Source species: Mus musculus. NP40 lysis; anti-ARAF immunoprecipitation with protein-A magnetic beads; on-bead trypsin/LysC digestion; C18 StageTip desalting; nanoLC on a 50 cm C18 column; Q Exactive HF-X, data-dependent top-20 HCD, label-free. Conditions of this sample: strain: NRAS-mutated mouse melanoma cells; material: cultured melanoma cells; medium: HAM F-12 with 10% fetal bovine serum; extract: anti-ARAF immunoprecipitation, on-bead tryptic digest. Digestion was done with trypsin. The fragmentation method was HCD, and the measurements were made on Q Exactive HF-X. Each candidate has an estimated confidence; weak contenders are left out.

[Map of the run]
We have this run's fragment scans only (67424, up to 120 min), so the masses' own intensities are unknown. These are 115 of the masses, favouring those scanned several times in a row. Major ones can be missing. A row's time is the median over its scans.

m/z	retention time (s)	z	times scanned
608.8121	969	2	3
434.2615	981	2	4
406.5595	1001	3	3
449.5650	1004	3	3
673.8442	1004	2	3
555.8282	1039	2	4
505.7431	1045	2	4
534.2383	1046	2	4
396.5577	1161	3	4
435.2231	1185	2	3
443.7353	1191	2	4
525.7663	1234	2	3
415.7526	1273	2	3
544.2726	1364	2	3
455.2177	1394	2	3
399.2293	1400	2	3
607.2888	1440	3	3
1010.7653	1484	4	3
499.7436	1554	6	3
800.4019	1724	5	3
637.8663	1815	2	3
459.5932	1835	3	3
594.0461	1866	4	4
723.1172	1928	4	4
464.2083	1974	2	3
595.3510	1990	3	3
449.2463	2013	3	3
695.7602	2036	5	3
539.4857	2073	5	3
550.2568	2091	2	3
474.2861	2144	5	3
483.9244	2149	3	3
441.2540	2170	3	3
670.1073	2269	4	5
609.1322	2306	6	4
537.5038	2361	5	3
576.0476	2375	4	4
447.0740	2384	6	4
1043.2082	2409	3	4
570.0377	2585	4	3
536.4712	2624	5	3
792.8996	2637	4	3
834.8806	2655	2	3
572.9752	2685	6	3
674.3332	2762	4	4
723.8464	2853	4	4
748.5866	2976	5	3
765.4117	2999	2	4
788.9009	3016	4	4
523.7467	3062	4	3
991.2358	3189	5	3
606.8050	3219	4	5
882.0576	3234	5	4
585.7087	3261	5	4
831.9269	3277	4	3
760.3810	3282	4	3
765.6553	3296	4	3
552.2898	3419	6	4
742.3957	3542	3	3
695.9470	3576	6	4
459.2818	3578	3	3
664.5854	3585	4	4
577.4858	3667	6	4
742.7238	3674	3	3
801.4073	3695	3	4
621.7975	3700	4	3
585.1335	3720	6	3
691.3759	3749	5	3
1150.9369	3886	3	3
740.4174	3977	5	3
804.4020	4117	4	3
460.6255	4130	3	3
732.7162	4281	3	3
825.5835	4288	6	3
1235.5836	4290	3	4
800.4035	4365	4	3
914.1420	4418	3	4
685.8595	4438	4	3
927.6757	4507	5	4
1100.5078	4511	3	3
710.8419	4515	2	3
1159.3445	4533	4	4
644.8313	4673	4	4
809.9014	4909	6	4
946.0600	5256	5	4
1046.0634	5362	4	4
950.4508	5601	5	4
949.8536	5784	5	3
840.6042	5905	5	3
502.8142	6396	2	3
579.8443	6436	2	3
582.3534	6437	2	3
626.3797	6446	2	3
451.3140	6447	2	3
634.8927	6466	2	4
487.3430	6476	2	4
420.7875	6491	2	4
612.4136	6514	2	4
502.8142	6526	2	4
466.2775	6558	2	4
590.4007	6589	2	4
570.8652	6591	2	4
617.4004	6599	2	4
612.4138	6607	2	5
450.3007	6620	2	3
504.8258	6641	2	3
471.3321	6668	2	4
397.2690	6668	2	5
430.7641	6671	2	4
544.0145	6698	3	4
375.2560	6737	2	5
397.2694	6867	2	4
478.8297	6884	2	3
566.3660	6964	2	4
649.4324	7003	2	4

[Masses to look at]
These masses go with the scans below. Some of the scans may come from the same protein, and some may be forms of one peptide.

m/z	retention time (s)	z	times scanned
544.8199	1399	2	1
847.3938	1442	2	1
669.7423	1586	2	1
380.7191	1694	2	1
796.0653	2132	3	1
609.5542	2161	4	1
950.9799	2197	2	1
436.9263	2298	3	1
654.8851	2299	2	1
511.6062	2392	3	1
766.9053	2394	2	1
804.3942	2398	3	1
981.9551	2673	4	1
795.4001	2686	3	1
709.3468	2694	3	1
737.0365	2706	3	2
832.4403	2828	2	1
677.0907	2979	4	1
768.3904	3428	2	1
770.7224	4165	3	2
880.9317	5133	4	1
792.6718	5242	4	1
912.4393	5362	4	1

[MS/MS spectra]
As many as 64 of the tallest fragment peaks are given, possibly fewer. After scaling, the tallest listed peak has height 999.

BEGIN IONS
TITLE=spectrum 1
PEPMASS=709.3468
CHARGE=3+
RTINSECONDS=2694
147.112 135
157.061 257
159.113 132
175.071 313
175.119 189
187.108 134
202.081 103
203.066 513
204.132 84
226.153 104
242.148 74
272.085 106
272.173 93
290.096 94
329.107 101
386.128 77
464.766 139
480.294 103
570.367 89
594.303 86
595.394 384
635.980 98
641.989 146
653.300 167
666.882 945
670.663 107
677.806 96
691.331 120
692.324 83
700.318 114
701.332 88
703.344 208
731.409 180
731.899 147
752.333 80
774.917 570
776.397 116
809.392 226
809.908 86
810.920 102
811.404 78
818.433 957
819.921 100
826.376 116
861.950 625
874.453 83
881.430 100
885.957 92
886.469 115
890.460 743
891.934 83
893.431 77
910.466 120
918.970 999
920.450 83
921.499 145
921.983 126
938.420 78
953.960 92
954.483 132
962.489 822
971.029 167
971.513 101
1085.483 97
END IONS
Likeliest peptide: SDSGGSSSEPFERHAPPLLR (confidence 99%)
Source protein: Protein PRRC2A (Prrc2a, Q7TSC1)
Peak annotations: 175.071 is a2; 175.119 is y1; 202.081 is SGG internal; 203.066 is b2; 272.085 is b3-H2O; 290.096 is b3; 329.107 is b4-H2O; 386.128 is b5-H2O; 480.294 is y8^2; 595.394 is y5; 641.989 is y18^3; 666.882 is y11^2; 703.344 is precursor-H2O^3; 774.917 is y13^2; 818.433 is y14^2; 861.950 is y15^2; 890.460 is y16^2; 910.466 is y17-NH3^2; 918.970 is y17^2; 962.489 is y18^2

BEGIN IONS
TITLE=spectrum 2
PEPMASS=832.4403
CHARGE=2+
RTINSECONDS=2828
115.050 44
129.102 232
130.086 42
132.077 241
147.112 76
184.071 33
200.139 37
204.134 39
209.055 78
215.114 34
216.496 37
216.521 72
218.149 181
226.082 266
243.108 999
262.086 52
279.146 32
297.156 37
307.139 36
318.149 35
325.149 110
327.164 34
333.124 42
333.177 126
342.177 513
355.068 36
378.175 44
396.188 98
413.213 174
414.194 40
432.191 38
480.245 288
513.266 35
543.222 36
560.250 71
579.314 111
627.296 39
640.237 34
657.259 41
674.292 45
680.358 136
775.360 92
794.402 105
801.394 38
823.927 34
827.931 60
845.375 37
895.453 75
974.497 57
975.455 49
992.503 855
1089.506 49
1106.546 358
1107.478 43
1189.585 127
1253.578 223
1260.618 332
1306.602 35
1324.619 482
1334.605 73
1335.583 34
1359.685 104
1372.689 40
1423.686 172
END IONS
Likeliest peptide: KYSSLNLFDTYKGK (confidence 90%)
Source protein: Protein PRRC2A (Prrc2a, Q7TSC1)
Peak annotations: 129.102 is y1-H2O; 130.086 is y1-NH3; 147.112 is y1; 204.134 is y2; 579.314 is b5; 823.927 is precursor-NH3^2; 1372.689 is y12

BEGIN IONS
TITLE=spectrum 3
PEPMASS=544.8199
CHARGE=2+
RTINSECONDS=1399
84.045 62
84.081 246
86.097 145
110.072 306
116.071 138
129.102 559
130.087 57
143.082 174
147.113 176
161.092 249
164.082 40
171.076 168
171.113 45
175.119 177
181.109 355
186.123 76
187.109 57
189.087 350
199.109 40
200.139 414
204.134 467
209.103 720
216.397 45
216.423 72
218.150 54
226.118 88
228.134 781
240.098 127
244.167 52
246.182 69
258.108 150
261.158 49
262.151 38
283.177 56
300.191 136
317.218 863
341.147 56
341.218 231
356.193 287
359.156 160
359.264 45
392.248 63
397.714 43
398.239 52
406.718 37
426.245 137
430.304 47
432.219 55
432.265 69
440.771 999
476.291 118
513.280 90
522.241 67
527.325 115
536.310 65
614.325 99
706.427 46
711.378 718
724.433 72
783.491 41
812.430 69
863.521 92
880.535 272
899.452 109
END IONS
Likeliest peptide: HAPPLLRER (confidence 95%)
Source protein: Protein PRRC2A (Prrc2a, Q7TSC1)
Peak annotations: 84.045 is immonium E-H2O; 86.097 is immonium L/I; 110.072 is immonium H; 175.119 is y1; 181.109 is a2; 209.103 is b2; 392.248 is y6^2; 432.265 is y7-NH3^2; 440.771 is y7^2; 476.291 is y8^2; 536.310 is precursor-NH3^2; 706.427 is PPLLRE internal; 783.491 is y6; 863.521 is y7-NH3; 880.535 is y7
Likely also present: STSTPTSPGPR, 2+, precursor 544.27. Ions: 189.087 is b2; 426.245 is y4; 513.280 is y5; 614.325 is y6; 711.378 is y7; 812.430 is y8

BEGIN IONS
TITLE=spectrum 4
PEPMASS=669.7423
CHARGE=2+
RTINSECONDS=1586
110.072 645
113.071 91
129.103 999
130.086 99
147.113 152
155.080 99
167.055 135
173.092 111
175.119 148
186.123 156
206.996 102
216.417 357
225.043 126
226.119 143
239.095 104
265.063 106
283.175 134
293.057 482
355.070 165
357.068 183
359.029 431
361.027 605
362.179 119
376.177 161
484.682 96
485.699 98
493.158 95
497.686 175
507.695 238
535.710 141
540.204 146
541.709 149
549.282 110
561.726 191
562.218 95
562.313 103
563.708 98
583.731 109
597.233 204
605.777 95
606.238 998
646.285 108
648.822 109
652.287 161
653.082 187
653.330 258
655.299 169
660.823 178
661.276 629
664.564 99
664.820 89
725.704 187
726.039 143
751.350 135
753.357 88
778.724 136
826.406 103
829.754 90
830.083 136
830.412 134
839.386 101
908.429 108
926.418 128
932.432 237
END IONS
Likeliest peptide: unassigned

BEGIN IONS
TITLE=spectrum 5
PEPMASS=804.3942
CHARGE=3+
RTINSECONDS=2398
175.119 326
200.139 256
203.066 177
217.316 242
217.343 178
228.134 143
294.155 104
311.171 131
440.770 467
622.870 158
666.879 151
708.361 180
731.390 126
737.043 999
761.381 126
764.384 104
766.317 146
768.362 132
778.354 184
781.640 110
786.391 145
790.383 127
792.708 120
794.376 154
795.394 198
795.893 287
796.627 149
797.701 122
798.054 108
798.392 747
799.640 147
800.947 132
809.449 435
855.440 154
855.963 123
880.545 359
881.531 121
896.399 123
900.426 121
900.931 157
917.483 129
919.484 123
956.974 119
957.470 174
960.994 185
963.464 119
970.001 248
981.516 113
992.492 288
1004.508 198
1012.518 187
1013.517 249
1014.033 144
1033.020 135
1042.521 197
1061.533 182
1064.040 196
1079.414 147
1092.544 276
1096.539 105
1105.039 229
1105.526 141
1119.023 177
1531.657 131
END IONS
Against scan 1, the neutral mass is about 285.14 Da heavier. The peaks in common include that scan's b2 and y1. Moved by the same mass, divided by the ion's charge: that scan's y5 to 880.545 (y7 here), y8^2 to 622.870 (y10^2 here), y11^2 to 809.449 (y13^2 here), y13^2 to 917.483 (y15^2 here), y14^2 to 960.994 (y16^2 here).
Likeliest peptide: SDSGGSSSEPFERHAPPLLRER (confidence 90%)
Source protein: Protein PRRC2A (Prrc2a, Q7TSC1)
Peak annotations: 175.119 is y1; 203.066 is b2; 440.770 is y7^2; 622.870 is y10^2; 766.317 is b15^2; 798.392 is precursor-H2O^3; 800.947 is y13-NH3^2; 809.449 is y13^2; 880.545 is y7; 917.483 is y15^2; 960.994 is y16^2; 1004.508 is y17^2; 1033.020 is y18^2; 1061.533 is y19^2; 1096.539 is y20-NH3^2; 1105.039 is y20^2; 1119.023 is b21^2; 1531.657 is b15

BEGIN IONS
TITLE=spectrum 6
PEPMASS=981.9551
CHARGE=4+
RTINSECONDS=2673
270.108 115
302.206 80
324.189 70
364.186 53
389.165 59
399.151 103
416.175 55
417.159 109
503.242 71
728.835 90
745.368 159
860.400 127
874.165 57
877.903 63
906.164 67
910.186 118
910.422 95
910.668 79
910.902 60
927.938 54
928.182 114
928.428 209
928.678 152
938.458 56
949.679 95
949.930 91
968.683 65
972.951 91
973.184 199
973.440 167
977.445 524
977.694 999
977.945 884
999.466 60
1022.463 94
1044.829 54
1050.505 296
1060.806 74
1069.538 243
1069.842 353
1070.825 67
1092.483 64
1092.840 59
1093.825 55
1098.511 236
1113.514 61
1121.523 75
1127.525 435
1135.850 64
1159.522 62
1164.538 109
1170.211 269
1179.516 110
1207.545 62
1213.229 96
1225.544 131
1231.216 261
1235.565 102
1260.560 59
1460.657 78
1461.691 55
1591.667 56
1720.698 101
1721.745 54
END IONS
Likeliest peptide: ESAEQSSGPGPSLRPQNSTTWRDGGGRGPDDLEGPDSK (confidence 90%)
Source protein: Protein PRRC2A (Prrc2a, Q7TSC1)
Peak annotations: 270.108 is b3-H2O; 364.186 is y7-H2O^2; 389.165 is a4; 399.151 is b4-H2O; 416.175 is SAEQ internal; 417.159 is b4; 503.242 is y5; 728.835 is y15^2; 745.368 is y7; 860.400 is y8; 977.445 is precursor-H2O^4; 977.694 is precursor-NH3^4; 977.945 is precursor-NH3^4 isotope; 1022.463 is b30^3; 1050.505 is y30^3; 1060.806 is b31^3; 1098.511 is b32^3; 1127.525 is y33^3; 1170.211 is y34^3; 1213.229 is y35^3; 1231.216 is b36^3

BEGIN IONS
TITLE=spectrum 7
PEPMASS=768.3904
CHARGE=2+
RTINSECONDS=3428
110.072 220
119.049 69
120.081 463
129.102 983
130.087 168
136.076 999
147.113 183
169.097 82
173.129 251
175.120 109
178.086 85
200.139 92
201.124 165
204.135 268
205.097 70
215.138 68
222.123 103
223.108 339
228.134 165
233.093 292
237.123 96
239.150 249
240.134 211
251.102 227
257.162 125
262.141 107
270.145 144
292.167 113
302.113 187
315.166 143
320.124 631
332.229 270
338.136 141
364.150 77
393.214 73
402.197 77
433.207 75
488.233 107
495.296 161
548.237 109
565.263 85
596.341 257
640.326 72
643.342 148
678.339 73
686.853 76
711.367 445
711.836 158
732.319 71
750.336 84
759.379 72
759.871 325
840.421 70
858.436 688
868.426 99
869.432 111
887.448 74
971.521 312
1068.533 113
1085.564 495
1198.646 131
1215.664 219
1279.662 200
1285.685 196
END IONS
Likeliest peptide: YSSLNLFDTYKGK (confidence 99%)
Source protein: Protein PRRC2A (Prrc2a, Q7TSC1)
Peak annotations: 120.081 is immonium F; 129.102 is y1-H2O; 130.087 is y1-NH3; 136.076 is immonium Y; 147.113 is y1; 173.129 is SL-CO internal; 200.139 is LN-CO internal; 201.124 is SL internal; 204.135 is y2; 223.108 is a2; 228.134 is LN internal; 233.093 is b2-H2O; 251.102 is b2; 292.167 is YK internal; 315.166 is SLN internal; 320.124 is b3-H2O; 332.229 is y3; 338.136 is b3; 364.150 is FDT internal; 393.214 is TYK internal; 402.197 is SSLN internal; 433.207 is b4-H2O; 495.296 is y4; 548.237 is b5-NH3; 565.263 is b5; 596.341 is y5; 643.342 is y11^2; 686.853 is y12^2; 711.367 is y6; 759.379 is precursor-H2O^2; 759.871 is precursor-NH3^2; 840.421 is y7-H2O; 858.436 is y7; 971.521 is y8; 1068.533 is y9-NH3; 1085.564 is y9; 1198.646 is y10; 1285.685 is y11

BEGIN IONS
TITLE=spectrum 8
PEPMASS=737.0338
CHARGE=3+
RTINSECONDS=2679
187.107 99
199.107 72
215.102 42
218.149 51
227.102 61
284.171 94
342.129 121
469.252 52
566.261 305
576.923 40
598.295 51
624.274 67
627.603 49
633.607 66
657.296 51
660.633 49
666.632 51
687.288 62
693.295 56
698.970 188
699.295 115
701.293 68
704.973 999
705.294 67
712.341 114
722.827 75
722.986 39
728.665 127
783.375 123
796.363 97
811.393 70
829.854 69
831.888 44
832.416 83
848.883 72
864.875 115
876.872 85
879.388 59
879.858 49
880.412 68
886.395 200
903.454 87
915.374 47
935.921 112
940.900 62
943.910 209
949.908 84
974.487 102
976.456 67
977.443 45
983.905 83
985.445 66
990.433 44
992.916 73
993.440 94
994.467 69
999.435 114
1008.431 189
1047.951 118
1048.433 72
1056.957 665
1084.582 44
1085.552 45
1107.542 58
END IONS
Likeliest peptide: FSREEFPTLQAAGDQDKAAK (confidence 90%)
Source protein: Protein PRRC2A (Prrc2a, Q7TSC1)
Peak annotations: 218.149 is y2; 796.363 is b6; 832.416 is y8; 903.454 is y9; 974.487 is y10; 976.456 is b8-H2O; 977.443 is b8-NH3; 994.467 is b8; 1107.542 is b9

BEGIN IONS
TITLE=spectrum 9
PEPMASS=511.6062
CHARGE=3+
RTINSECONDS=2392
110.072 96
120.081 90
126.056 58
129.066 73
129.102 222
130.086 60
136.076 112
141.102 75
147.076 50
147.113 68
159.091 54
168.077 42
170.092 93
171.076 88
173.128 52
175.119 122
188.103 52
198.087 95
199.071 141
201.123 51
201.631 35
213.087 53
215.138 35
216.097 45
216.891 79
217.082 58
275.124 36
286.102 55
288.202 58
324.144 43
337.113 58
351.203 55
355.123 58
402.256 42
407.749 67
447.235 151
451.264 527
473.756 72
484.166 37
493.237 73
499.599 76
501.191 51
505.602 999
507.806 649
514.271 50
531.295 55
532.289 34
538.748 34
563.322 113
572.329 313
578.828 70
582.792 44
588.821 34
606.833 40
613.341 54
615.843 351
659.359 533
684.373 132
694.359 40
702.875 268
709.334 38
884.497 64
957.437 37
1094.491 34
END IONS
Likeliest peptide: QSSSEISLAVERAR (confidence 99%)
Source protein: Protein PRRC2A (Prrc2a, Q7TSC1)
Peak annotations: 173.128 is IS-CO internal; 175.119 is y1; 188.103 is a2; 198.087 is b2-H2O; 199.071 is b2-NH3; 201.123 is IS internal; 201.631 is y3^2; 216.097 is b2; 217.082 is SE internal; 286.102 is b3-NH3; 351.203 is y6^2; 402.256 is y3; 407.749 is y7^2; 451.264 is y8^2; 501.191 is b5-H2O; 505.602 is precursor-H2O^3; 507.806 is y9^2; 514.271 is y4-NH3; 531.295 is y4; 563.322 is y10-H2O^2; 572.329 is y10^2; 606.833 is y11-H2O^2; 613.341 is y5-NH3; 615.843 is y11^2; 659.359 is y12^2; 684.373 is y6-NH3; 694.359 is y13-NH3^2; 702.875 is y13^2; 884.497 is y8-NH3

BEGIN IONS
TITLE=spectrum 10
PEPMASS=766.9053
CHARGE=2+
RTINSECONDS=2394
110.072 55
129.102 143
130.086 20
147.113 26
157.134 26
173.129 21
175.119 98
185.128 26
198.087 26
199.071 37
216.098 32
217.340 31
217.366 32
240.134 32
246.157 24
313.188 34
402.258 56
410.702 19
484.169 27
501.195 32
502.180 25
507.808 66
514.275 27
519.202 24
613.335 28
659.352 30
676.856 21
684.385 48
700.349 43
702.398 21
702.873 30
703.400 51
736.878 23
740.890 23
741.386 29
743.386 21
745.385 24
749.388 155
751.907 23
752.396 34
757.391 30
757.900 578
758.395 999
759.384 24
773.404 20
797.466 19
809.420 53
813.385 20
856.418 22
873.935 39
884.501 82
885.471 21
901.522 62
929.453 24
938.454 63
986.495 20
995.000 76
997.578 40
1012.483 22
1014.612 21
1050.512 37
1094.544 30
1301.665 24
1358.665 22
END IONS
Same neutral mass as scan 9, at another charge and at about the same time. Shared peaks include that scan's b2, y1, y3, y9^2, y12^2 and y13^2.
Likeliest peptide: QSSSEISLAVERAR (confidence 99%)
Source protein: Protein PRRC2A (Prrc2a, Q7TSC1)
Peak annotations: 157.134 is LA-CO internal; 175.119 is y1; 185.128 is LA internal; 198.087 is b2-H2O; 199.071 is b2-NH3; 216.098 is b2; 246.157 is y2; 402.258 is y3; 501.195 is b5-H2O; 502.180 is b5-NH3; 507.808 is y9^2; 514.275 is y4-NH3; 519.202 is b5; 613.335 is y5-NH3; 659.352 is y12^2; 684.385 is y6-NH3; 702.873 is y13^2; 757.900 is precursor-H2O^2; 758.395 is precursor-NH3^2; 797.466 is y7-NH3; 884.501 is y8-NH3; 901.522 is y8; 997.578 is y9-NH3; 1014.612 is y9

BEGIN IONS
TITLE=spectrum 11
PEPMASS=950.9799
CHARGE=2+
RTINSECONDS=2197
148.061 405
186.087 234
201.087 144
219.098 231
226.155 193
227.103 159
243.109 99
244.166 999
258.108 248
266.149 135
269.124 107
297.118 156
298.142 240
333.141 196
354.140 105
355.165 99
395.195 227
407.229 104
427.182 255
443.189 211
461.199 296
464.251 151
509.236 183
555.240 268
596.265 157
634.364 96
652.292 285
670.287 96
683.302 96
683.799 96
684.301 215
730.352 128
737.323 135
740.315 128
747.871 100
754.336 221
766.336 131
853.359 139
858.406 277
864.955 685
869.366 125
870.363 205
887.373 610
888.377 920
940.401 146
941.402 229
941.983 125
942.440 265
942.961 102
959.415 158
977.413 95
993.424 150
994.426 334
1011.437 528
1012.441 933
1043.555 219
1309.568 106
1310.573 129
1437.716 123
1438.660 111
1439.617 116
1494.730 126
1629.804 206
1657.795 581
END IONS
Likeliest peptide: GDGVGSTRQPPSQGLGYPK (confidence 90%)
Source protein: Protein PRRC2A (Prrc2a, Q7TSC1)
Peak annotations: 226.155 is y2-H2O; 244.166 is y2; 407.229 is y3; 464.251 is y4; 634.364 is y6; 730.352 is b8; 747.871 is b16^2; 858.406 is b9; 864.955 is y17^2; 941.983 is precursor-H2O^2; 1043.555 is y10; 1437.716 is b15; 1494.730 is b16; 1629.804 is a17; 1657.795 is b17
Likely also present: AADPPAENSSAPEAEQGGAE, 2+, precursor 949.41. Ions: 148.061 is y1; 219.098 is y2; 258.108 is b3; 333.141 is y4; 461.199 is y5; 652.292 is b7; 766.336 is b8; 887.373 is y9; 940.401 is b10; 1011.437 is b11

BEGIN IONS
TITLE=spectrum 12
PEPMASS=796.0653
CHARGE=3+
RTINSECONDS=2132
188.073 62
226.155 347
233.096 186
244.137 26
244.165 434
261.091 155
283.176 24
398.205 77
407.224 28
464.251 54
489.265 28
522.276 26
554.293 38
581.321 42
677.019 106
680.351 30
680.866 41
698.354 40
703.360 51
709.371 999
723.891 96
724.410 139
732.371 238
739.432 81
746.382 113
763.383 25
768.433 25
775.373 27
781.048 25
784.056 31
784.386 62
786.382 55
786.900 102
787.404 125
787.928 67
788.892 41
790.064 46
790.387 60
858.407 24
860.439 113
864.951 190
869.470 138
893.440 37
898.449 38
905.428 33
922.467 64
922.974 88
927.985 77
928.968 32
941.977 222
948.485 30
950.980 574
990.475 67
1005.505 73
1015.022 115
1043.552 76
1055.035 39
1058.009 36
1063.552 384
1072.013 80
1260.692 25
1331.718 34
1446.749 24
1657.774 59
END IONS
Relative to scan 11, the neutral mass is about 485.23 Da heavier. Shared peaks include that scan's y2, y3, y4, y10 and y17^2. Shifted by that mass, divided by the ion's charge: scan 11's b16^2 to 990.475 (b20^2 here).
Likeliest peptide: MEPKGDGVGSTRQPPSQGLGYPK (confidence 99%)
Source protein: Protein PRRC2A (Prrc2a, Q7TSC1)
Peak annotations: 226.155 is y2-H2O; 233.096 is a2; 244.165 is y2; 261.091 is b2; 283.176 is PKG internal; 398.205 is PKGD internal; 407.224 is y3; 464.251 is y4; 522.276 is y10^2; 554.293 is PKGDGV internal; 677.019 is y20^3; 709.371 is y21^3; 786.900 is y15^2; 787.404 is y15^2 isotope; 790.064 is precursor-H2O^3; 790.387 is precursor-NH3^3; 864.951 is y17^2; 905.428 is b18^2; 922.467 is y18^2; 922.974 is y18^2 isotope; 941.977 is y19-H2O^2; 950.980 is y19^2; 990.475 is b20^2; 1015.022 is y20^2; 1043.552 is y10; 1055.035 is y21-NH3^2; 1063.552 is y21^2; 1072.013 is b21^2

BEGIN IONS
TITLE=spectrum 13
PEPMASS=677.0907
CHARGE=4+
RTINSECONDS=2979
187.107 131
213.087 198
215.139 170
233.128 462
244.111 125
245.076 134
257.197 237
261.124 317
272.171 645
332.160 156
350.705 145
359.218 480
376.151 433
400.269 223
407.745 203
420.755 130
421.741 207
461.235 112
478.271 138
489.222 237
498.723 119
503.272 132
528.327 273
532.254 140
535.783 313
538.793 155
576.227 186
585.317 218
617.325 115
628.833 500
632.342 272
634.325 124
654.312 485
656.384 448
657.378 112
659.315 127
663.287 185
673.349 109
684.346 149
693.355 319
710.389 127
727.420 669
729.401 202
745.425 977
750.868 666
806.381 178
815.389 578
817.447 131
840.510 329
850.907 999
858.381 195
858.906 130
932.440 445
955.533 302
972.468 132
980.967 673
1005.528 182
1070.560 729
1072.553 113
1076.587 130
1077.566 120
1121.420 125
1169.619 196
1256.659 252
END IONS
Likeliest peptide: KKPDYLPYAEDESVDDLAQQKPR (confidence 99%)
Source protein: U4/U6.U5 tri-snRNP-associated protein 1 (Sart1, Q9Z315)
Peak annotations: 187.107 is SV internal; 213.087 is PD internal; 233.128 is PY-CO internal; 245.076 is ED internal; 257.197 is b2; 261.124 is PY internal; 272.171 is y2; 332.160 is PYA internal; 376.151 is PDY internal; 400.269 is y3; 420.755 is y7^2; 421.741 is b7^2; 478.271 is y8^2; 503.272 is b8^2; 528.327 is y4; 535.783 is y9^2; 538.793 is b9^2; 576.227 is PYAED internal; 585.317 is y10^2; 628.833 is y11^2; 632.342 is b5; 654.312 is y17^3; 656.384 is y5; 684.346 is y12-H2O^2; 693.355 is y12^2; 710.389 is y6-NH3; 727.420 is y6; 745.425 is b6; 750.868 is y13^2; 806.381 is y14-H2O^2; 815.389 is y14^2; 840.510 is y7; 850.907 is y15^2; 932.440 is y16^2; 955.533 is y8; 980.967 is y17^2; 1070.560 is y9; 1076.587 is b9; 1169.619 is y10; 1256.659 is y11

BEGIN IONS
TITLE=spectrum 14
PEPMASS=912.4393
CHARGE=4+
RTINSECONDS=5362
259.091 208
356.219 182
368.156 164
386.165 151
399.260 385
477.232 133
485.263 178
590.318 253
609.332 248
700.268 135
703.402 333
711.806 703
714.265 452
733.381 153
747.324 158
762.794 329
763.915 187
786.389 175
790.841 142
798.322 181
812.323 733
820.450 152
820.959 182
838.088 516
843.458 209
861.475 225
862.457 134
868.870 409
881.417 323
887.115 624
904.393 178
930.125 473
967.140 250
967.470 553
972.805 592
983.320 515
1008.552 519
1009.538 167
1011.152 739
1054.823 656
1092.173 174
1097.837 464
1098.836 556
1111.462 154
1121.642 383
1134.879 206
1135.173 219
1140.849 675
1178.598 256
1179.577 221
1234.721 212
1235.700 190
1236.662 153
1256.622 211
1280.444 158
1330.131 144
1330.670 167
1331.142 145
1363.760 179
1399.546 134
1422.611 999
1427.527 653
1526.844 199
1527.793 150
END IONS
Likeliest peptide: LLEEMDQEFGVSTLVEEEFEQRRQDLYSAR (confidence 90%)
Source protein: U4/U6.U5 tri-snRNP-associated protein 1 (Sart1, Q9Z315)
Peak annotations: 356.219 is b3; 485.263 is b4; 609.332 is y5; 838.088 is y21^3; 887.115 is y22^3; 930.125 is y23^3; 972.805 is y24^3; 1011.152 is y25^3; 1054.823 is y26^3; 1097.837 is y27^3; 1140.849 is y28^3; 1178.598 is y19^2; 1256.622 is y21^2
Likely also present: IAIYELLFKEGVMVAK, 2+, precursor 912.52. Ions: 590.318 is b5; 703.402 is b6; 1008.552 is y9; 1121.642 is y10; 1234.721 is y11; 1363.760 is y12

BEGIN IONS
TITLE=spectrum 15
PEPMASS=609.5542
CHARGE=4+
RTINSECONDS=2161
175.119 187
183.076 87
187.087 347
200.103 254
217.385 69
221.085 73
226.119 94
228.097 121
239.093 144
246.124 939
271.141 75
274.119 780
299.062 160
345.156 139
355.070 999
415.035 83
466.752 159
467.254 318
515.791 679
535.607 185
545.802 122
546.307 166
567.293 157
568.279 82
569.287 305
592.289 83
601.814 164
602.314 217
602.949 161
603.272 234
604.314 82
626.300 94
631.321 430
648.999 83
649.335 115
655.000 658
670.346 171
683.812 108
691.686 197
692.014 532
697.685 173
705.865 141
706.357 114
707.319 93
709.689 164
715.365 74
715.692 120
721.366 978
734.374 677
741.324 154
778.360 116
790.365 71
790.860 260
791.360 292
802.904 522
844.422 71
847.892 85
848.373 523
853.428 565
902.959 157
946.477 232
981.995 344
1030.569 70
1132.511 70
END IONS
Likeliest peptide: SWAQASVTHGAHGDGGRASNLLSR (confidence 99%)
Source protein: Protein PRRC2A (Prrc2a, Q7TSC1)
Peak annotations: 175.119 is y1; 200.103 is AQ internal; 246.124 is a2; 271.141 is AQA internal; 274.119 is b2; 345.156 is b3; 515.791 is y10^2; 535.607 is y16^3; 569.287 is y17^3; 601.814 is y12^2; 602.314 is y18^3; 631.321 is y19^3; 655.000 is y20^3; 670.346 is y13^2; 697.685 is y21^3; 705.865 is y14^2; 721.366 is y22^3; 734.374 is y15^2; 802.904 is y16^2; 844.422 is y17-H2O^2; 853.428 is y17^2; 902.959 is y18^2; 946.477 is y19^2; 981.995 is y20^2; 1030.569 is y10

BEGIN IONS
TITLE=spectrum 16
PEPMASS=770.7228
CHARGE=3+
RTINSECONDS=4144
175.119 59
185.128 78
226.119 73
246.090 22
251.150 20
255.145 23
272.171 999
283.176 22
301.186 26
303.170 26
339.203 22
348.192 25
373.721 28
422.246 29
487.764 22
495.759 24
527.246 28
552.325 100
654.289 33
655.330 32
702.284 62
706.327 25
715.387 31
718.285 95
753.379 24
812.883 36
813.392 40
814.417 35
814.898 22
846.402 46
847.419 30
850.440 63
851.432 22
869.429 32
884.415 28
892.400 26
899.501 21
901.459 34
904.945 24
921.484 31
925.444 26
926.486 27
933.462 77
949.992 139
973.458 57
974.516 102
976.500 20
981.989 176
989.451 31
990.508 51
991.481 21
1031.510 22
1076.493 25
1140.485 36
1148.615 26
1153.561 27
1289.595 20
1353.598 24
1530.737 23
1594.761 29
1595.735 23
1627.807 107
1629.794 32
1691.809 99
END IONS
Likeliest peptide: ALYPGALGRPPPMPPM(+15.99)NFDPR (confidence 80%); or ALYPGALGRPPPM(+15.99)PPMNFDPR (confidence 20%)
Localization is not certain.
Source protein: Protein PRRC2A (Prrc2a, Q7TSC1)
Peak annotations for the leading candidate: 175.119 is y1; 185.128 is b2; 226.119 is PGA internal; 255.145 is y2-NH3; 272.171 is y2; 339.203 is PGAL internal; 348.192 is b3; 552.325 is PGALGR internal; 706.327 is y12^2; 718.285 is PPM(+15.99)NFD internal; 812.883 is y14^2; 813.392 is y14^2 isotope; 869.429 is y15^2; 892.400 is y7; 899.501 is b9; 901.459 is y17-CH4SO^2; 904.945 is y16^2; 933.462 is y17^2; 949.992 is y18-CH4SO^2; 981.989 is y18^2; 989.451 is y8

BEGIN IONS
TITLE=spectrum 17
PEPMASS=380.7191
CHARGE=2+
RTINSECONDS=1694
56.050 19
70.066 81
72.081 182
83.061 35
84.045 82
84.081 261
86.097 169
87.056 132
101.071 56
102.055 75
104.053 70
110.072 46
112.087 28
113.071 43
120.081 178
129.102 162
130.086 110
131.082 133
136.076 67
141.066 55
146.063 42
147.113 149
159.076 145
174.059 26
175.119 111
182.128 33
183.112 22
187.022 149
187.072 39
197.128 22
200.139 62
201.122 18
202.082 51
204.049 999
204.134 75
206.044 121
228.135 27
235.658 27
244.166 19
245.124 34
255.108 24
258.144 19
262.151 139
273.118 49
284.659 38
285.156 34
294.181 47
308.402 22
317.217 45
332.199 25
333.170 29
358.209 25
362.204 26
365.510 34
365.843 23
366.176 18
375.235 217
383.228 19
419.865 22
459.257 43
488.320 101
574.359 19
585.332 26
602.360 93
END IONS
Likeliest peptide: ASNLLSR (confidence 99%)
Source protein: Protein PRRC2A (Prrc2a, Q7TSC1)
Peak annotations: 86.097 is immonium L/I; 87.056 is immonium N; 112.087 is immonium R-NH3; 131.082 is a2; 141.066 is b2-H2O; 159.076 is b2; 175.119 is y1; 235.658 is y4-H2O^2; 245.124 is a3; 255.108 is b3-H2O; 262.151 is y2; 273.118 is b3; 358.209 is y3-NH3; 375.235 is y3; 488.320 is y4; 585.332 is y5-NH3; 602.360 is y5

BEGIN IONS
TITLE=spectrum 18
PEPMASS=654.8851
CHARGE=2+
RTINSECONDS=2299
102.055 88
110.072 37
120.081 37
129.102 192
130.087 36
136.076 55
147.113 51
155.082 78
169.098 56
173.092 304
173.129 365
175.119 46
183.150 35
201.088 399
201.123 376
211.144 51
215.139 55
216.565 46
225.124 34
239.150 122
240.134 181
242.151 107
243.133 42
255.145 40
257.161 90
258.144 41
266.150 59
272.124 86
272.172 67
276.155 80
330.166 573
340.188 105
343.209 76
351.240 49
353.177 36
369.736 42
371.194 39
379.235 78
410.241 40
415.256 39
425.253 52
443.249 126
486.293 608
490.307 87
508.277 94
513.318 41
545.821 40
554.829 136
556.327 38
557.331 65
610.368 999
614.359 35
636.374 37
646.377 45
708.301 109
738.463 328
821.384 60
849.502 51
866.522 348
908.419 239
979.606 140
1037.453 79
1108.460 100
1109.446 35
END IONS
Likeliest peptide: SLEIQKPAVAPR (confidence 99%)
Source protein: Protein PRRC2A (Prrc2a, Q7TSC1)
Peak annotations: 102.055 is immonium E; 169.098 is PA internal; 173.129 is a2; 175.119 is y1; 201.123 is b2; 215.139 is LE-CO internal; 225.124 is LE-H2O internal; 242.151 is IQ internal; 243.133 is LE internal; 255.145 is y2-NH3; 257.161 is QK internal; 272.172 is y2; 330.166 is b3; 343.209 is y3; 369.736 is y7^2; 371.194 is EIQ internal; 415.256 is a4; 425.253 is y4-NH3; 443.249 is b4; 490.307 is y9^2; 513.318 is y5; 545.821 is y10-H2O^2; 554.829 is y10^2; 610.368 is y6; 646.377 is precursor-NH3^2; 738.463 is y7; 849.502 is y8-NH3; 866.522 is y8; 979.606 is y9

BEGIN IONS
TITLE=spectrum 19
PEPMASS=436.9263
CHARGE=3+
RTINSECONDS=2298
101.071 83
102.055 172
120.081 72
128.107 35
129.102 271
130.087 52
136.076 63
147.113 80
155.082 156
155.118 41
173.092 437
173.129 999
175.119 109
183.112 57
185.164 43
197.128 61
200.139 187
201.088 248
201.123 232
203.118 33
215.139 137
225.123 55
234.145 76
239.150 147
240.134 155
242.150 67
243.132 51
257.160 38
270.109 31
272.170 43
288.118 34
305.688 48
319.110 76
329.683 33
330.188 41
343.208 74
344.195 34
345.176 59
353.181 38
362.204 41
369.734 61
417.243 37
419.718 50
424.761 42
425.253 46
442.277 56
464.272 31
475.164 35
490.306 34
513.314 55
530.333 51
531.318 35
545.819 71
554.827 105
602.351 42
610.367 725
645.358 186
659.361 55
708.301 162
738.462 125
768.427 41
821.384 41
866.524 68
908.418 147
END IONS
Same neutral mass as scan 18, at another charge and at about the same time. Shared peaks include scan 18's y3, y5, y6, y7, y7^2, y8, y9^2 and y10^2.
Likeliest peptide: SLEIQKPAVAPR (confidence 99%)
Source protein: Protein PRRC2A (Prrc2a, Q7TSC1)
Peak annotations: 101.071 is immonium Q; 102.055 is immonium E; 173.129 is a2; 175.119 is y1; 183.112 is b2-H2O; 201.123 is b2; 215.139 is LE-CO internal; 225.123 is LE-H2O internal; 242.150 is IQ internal; 243.132 is LE internal; 257.160 is y5^2; 272.170 is y2; 305.688 is y6^2; 343.208 is y3; 369.734 is y7^2; 425.253 is y4-NH3; 442.277 is y4; 490.306 is y9^2; 513.314 is y5; 545.819 is y10-H2O^2; 554.827 is y10^2; 610.367 is y6; 738.462 is y7; 866.524 is y8

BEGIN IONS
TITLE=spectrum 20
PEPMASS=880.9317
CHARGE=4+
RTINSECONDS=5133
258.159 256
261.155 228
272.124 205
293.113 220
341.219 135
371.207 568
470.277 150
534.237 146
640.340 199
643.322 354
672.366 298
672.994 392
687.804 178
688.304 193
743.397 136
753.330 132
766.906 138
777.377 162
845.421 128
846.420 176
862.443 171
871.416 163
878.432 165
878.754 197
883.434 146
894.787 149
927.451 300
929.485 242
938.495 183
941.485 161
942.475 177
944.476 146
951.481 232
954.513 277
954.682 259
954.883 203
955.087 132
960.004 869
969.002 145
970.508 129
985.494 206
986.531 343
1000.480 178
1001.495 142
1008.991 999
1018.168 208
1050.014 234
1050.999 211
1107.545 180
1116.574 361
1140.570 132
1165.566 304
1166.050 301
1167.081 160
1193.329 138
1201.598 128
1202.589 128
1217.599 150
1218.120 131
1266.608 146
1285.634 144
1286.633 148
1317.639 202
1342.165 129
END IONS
Likeliest peptide: LAWVGDVFTTTPTDPRPLTS(+79.97)PLRQAADEEEK (confidence 80%); or LAWVGDVFTTTPTDPRPLT(+79.97)SPLRQAADEEEK (confidence 10%)
Localization is not certain.
Source protein: Protein PRRC2A (Prrc2a, Q7TSC1)
Peak annotations for the leading candidate: 272.124 is VGD internal; 371.207 is b3; 470.277 is b4; 534.237 is y4; 643.322 is y11^2; 672.994 is y17^3; 777.377 is y20^3; 878.432 is y23^3; 927.451 is y24^3; 960.004 is y17-H3PO4^2; 1000.480 is y17-NH3^2; 1008.991 is y17^2; 1116.574 is y20-H3PO4^2; 1165.566 is y20^2; 1167.081 is b21^2; 1217.599 is y22-H3PO4^2; 1266.608 is y22^2; 1285.634 is y11; 1286.633 is y11 isotope

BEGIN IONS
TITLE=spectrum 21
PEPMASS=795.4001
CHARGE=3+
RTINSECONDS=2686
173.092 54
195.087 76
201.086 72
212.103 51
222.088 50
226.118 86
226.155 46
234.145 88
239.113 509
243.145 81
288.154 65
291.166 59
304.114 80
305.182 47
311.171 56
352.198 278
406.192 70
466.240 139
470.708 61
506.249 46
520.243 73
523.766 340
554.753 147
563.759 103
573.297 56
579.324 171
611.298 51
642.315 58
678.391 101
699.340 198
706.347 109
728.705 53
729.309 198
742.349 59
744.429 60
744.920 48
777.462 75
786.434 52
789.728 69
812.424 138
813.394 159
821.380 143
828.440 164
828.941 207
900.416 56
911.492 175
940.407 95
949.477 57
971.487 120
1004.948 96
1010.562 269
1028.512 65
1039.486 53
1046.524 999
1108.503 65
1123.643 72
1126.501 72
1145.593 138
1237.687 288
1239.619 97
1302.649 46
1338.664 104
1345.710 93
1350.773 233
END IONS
Likeliest peptide: AENKGNDPNVSLVPKDGTGWASK (confidence 99%)
Source protein: Protein PRRC2A (Prrc2a, Q7TSC1)
Peak annotations: 173.092 is a2; 201.086 is b2; 212.103 is PN internal; 226.155 is PK internal; 234.145 is y2; 243.145 is NK internal; 288.154 is y3-NH3; 305.182 is y3; 311.171 is PNV internal; 466.240 is y9-H2O^2; 470.708 is b9^2; 520.243 is b10^2; 523.766 is y10^2; 554.753 is b11-H2O^2; 563.759 is b11^2; 573.297 is y11^2; 611.298 is b12-H2O^2; 706.347 is y7; 728.705 is y21^3; 729.309 is b7; 789.728 is precursor-NH3^3; 821.380 is y8; 828.440 is y16^2; 828.941 is y16^2 isotope; 940.407 is b9; 949.477 is y9; 971.487 is y19^2; 1028.512 is y10-H2O; 1039.486 is b10; 1046.524 is y10; 1108.503 is b11-H2O; 1126.501 is b11; 1145.593 is y11; 1338.664 is b13; 1345.710 is y13

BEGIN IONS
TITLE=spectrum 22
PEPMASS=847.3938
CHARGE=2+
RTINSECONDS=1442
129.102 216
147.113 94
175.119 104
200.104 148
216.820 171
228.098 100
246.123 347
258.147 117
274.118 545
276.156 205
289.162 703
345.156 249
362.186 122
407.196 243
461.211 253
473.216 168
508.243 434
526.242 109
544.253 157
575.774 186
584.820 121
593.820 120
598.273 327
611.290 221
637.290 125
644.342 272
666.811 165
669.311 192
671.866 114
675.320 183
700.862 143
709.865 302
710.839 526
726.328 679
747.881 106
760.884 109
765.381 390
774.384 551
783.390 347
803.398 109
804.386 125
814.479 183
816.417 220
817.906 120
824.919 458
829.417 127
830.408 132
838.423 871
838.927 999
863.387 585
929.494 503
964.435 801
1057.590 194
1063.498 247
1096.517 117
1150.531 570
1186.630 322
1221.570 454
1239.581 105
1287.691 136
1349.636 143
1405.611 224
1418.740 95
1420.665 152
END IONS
Relative to scan 15, this peptide measures about 741.41 Da lighter. The peaks in common include scan 15's b2, b3 and y1. Shifted by that mass, divided by the ion's charge: that scan's y10 to 289.162 (y3 here), y19^2 to 575.774 (y12^2 here), y20^2 to 611.290 (y13^2 here).
Likeliest peptide: SWAQASVTHGAHGDGGR (confidence 99%)
Source protein: Protein PRRC2A (Prrc2a, Q7TSC1)
Peak annotations: 175.119 is y1; 200.104 is AQ internal; 246.123 is a2; 258.147 is ASV internal; 274.118 is b2; 289.162 is y3; 345.156 is b3; 461.211 is y5; 473.216 is b4; 526.242 is b5-H2O; 544.253 is b5; 575.774 is y12^2; 598.273 is y6; 611.290 is y13^2; 637.290 is b13-NH3^2; 666.811 is y14-NH3^2; 669.311 is y7; 675.320 is y14^2; 710.839 is y15^2; 726.328 is y8; 863.387 is y9; 964.435 is y10; 1063.498 is y11; 1096.517 is b11; 1150.531 is y12; 1221.570 is y13; 1349.636 is y14; 1405.611 is b14; 1420.665 is y15

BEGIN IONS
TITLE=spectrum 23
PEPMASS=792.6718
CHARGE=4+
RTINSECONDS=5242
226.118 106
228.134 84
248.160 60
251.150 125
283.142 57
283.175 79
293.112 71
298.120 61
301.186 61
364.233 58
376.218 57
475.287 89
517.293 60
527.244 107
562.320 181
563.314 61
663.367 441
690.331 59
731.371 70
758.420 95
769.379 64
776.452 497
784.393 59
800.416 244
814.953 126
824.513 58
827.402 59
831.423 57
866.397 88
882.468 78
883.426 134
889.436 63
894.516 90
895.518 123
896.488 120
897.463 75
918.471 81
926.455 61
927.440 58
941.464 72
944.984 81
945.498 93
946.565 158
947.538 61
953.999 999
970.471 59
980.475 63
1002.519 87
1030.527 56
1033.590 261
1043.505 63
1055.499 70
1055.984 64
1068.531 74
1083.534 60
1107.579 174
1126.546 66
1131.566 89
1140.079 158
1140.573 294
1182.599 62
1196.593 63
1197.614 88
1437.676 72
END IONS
Likeliest peptide: KDILGASDPYVRVTLYDPMSGILTSVQTK (confidence 99%)
Source protein: E3 ubiquitin-protein ligase NEDD4 (Nedd4, P46935)
Peak annotations: 226.118 is b2-H2O; 228.134 is VQ internal; 248.160 is y2; 376.218 is y3; 475.287 is y4; 517.293 is y10^2; 562.320 is y5; 663.367 is y6; 758.420 is b14^2; 776.452 is y7; 800.416 is b8; 814.953 is b15^2; 896.488 is b16^2; 897.463 is b9; 918.471 is y17-NH3^2; 944.984 is b17-H2O^2; 945.498 is b17-NH3^2; 946.565 is y9; 953.999 is b17^2; 1002.519 is b18^2; 1033.590 is y10; 1043.505 is b10-NH3; 1131.566 is b21-NH3^2; 1140.079 is b21^2; 1140.573 is b21^2 isotope; 1196.593 is b22^2

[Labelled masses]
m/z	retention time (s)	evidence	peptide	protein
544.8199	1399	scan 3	HAPPLLRER	Prrc2a
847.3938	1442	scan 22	SWAQASVTHGAHGDGGR	Prrc2a
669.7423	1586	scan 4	unknown	-
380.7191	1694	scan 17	ASNLLSR	Prrc2a
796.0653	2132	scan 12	MEPKGDGVGSTRQPPSQGLGYPK	Prrc2a
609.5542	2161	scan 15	SWAQASVTHGAHGDGGRASNLLSR	Prrc2a
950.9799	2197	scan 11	GDGVGSTRQPPSQGLGYPK	Prrc2a
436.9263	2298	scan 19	SLEIQKPAVAPR	Prrc2a
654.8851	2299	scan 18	SLEIQKPAVAPR	Prrc2a
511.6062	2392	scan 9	QSSSEISLAVERAR	Prrc2a
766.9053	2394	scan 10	QSSSEISLAVERAR	Prrc2a
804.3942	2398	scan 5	SDSGGSSSEPFERHAPPLLRER	Prrc2a
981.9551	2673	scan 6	ESAEQSSGPGPSLRPQNSTTWRDGGGRGPDDLEGPDSK	Prrc2a
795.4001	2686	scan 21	AENKGNDPNVSLVPKDGTGWASK	Prrc2a
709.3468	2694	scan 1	SDSGGSSSEPFERHAPPLLR	Prrc2a
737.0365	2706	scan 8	FSREEFPTLQAAGDQDKAAK	Prrc2a
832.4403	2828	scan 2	KYSSLNLFDTYKGK	Prrc2a
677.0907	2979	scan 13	KKPDYLPYAEDESVDDLAQQKPR	Sart1
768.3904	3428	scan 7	YSSLNLFDTYKGK	Prrc2a
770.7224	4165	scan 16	ALYPGALGRPPPMPPM(+15.99)NFDPR (site uncertain)	Prrc2a
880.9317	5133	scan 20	LAWVGDVFTTTPTDPRPLTS(+79.97)PLRQAADEEEK (site uncertain)	Prrc2a
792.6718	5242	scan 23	KDILGASDPYVRVTLYDPMSGILTSVQTK	Nedd4
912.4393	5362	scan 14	LLEEMDQEFGVSTLVEEEFEQRRQDLYSAR	Sart1

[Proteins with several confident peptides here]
- Scans 1, 2, 3, 5, 6, 7, 8, 9, 10, 11, 12, 15, 16, 17, 18, 19, 20, 21 and 22: 17 peptides of Protein PRRC2A (Prrc2a, Q7TSC1). These scans cover residues 16-41, 67-89, 141-184, 187-224, 453-466, 615-637, 702-722, 759-780 and 789-819 of its 2158 residues.
- Scans 13 and 14: 2 peptides of U4/U6.U5 tri-snRNP-associated protein 1 (Sart1, Q9Z315). These scans cover residues 223-252 and 309-331 of its 806 residues.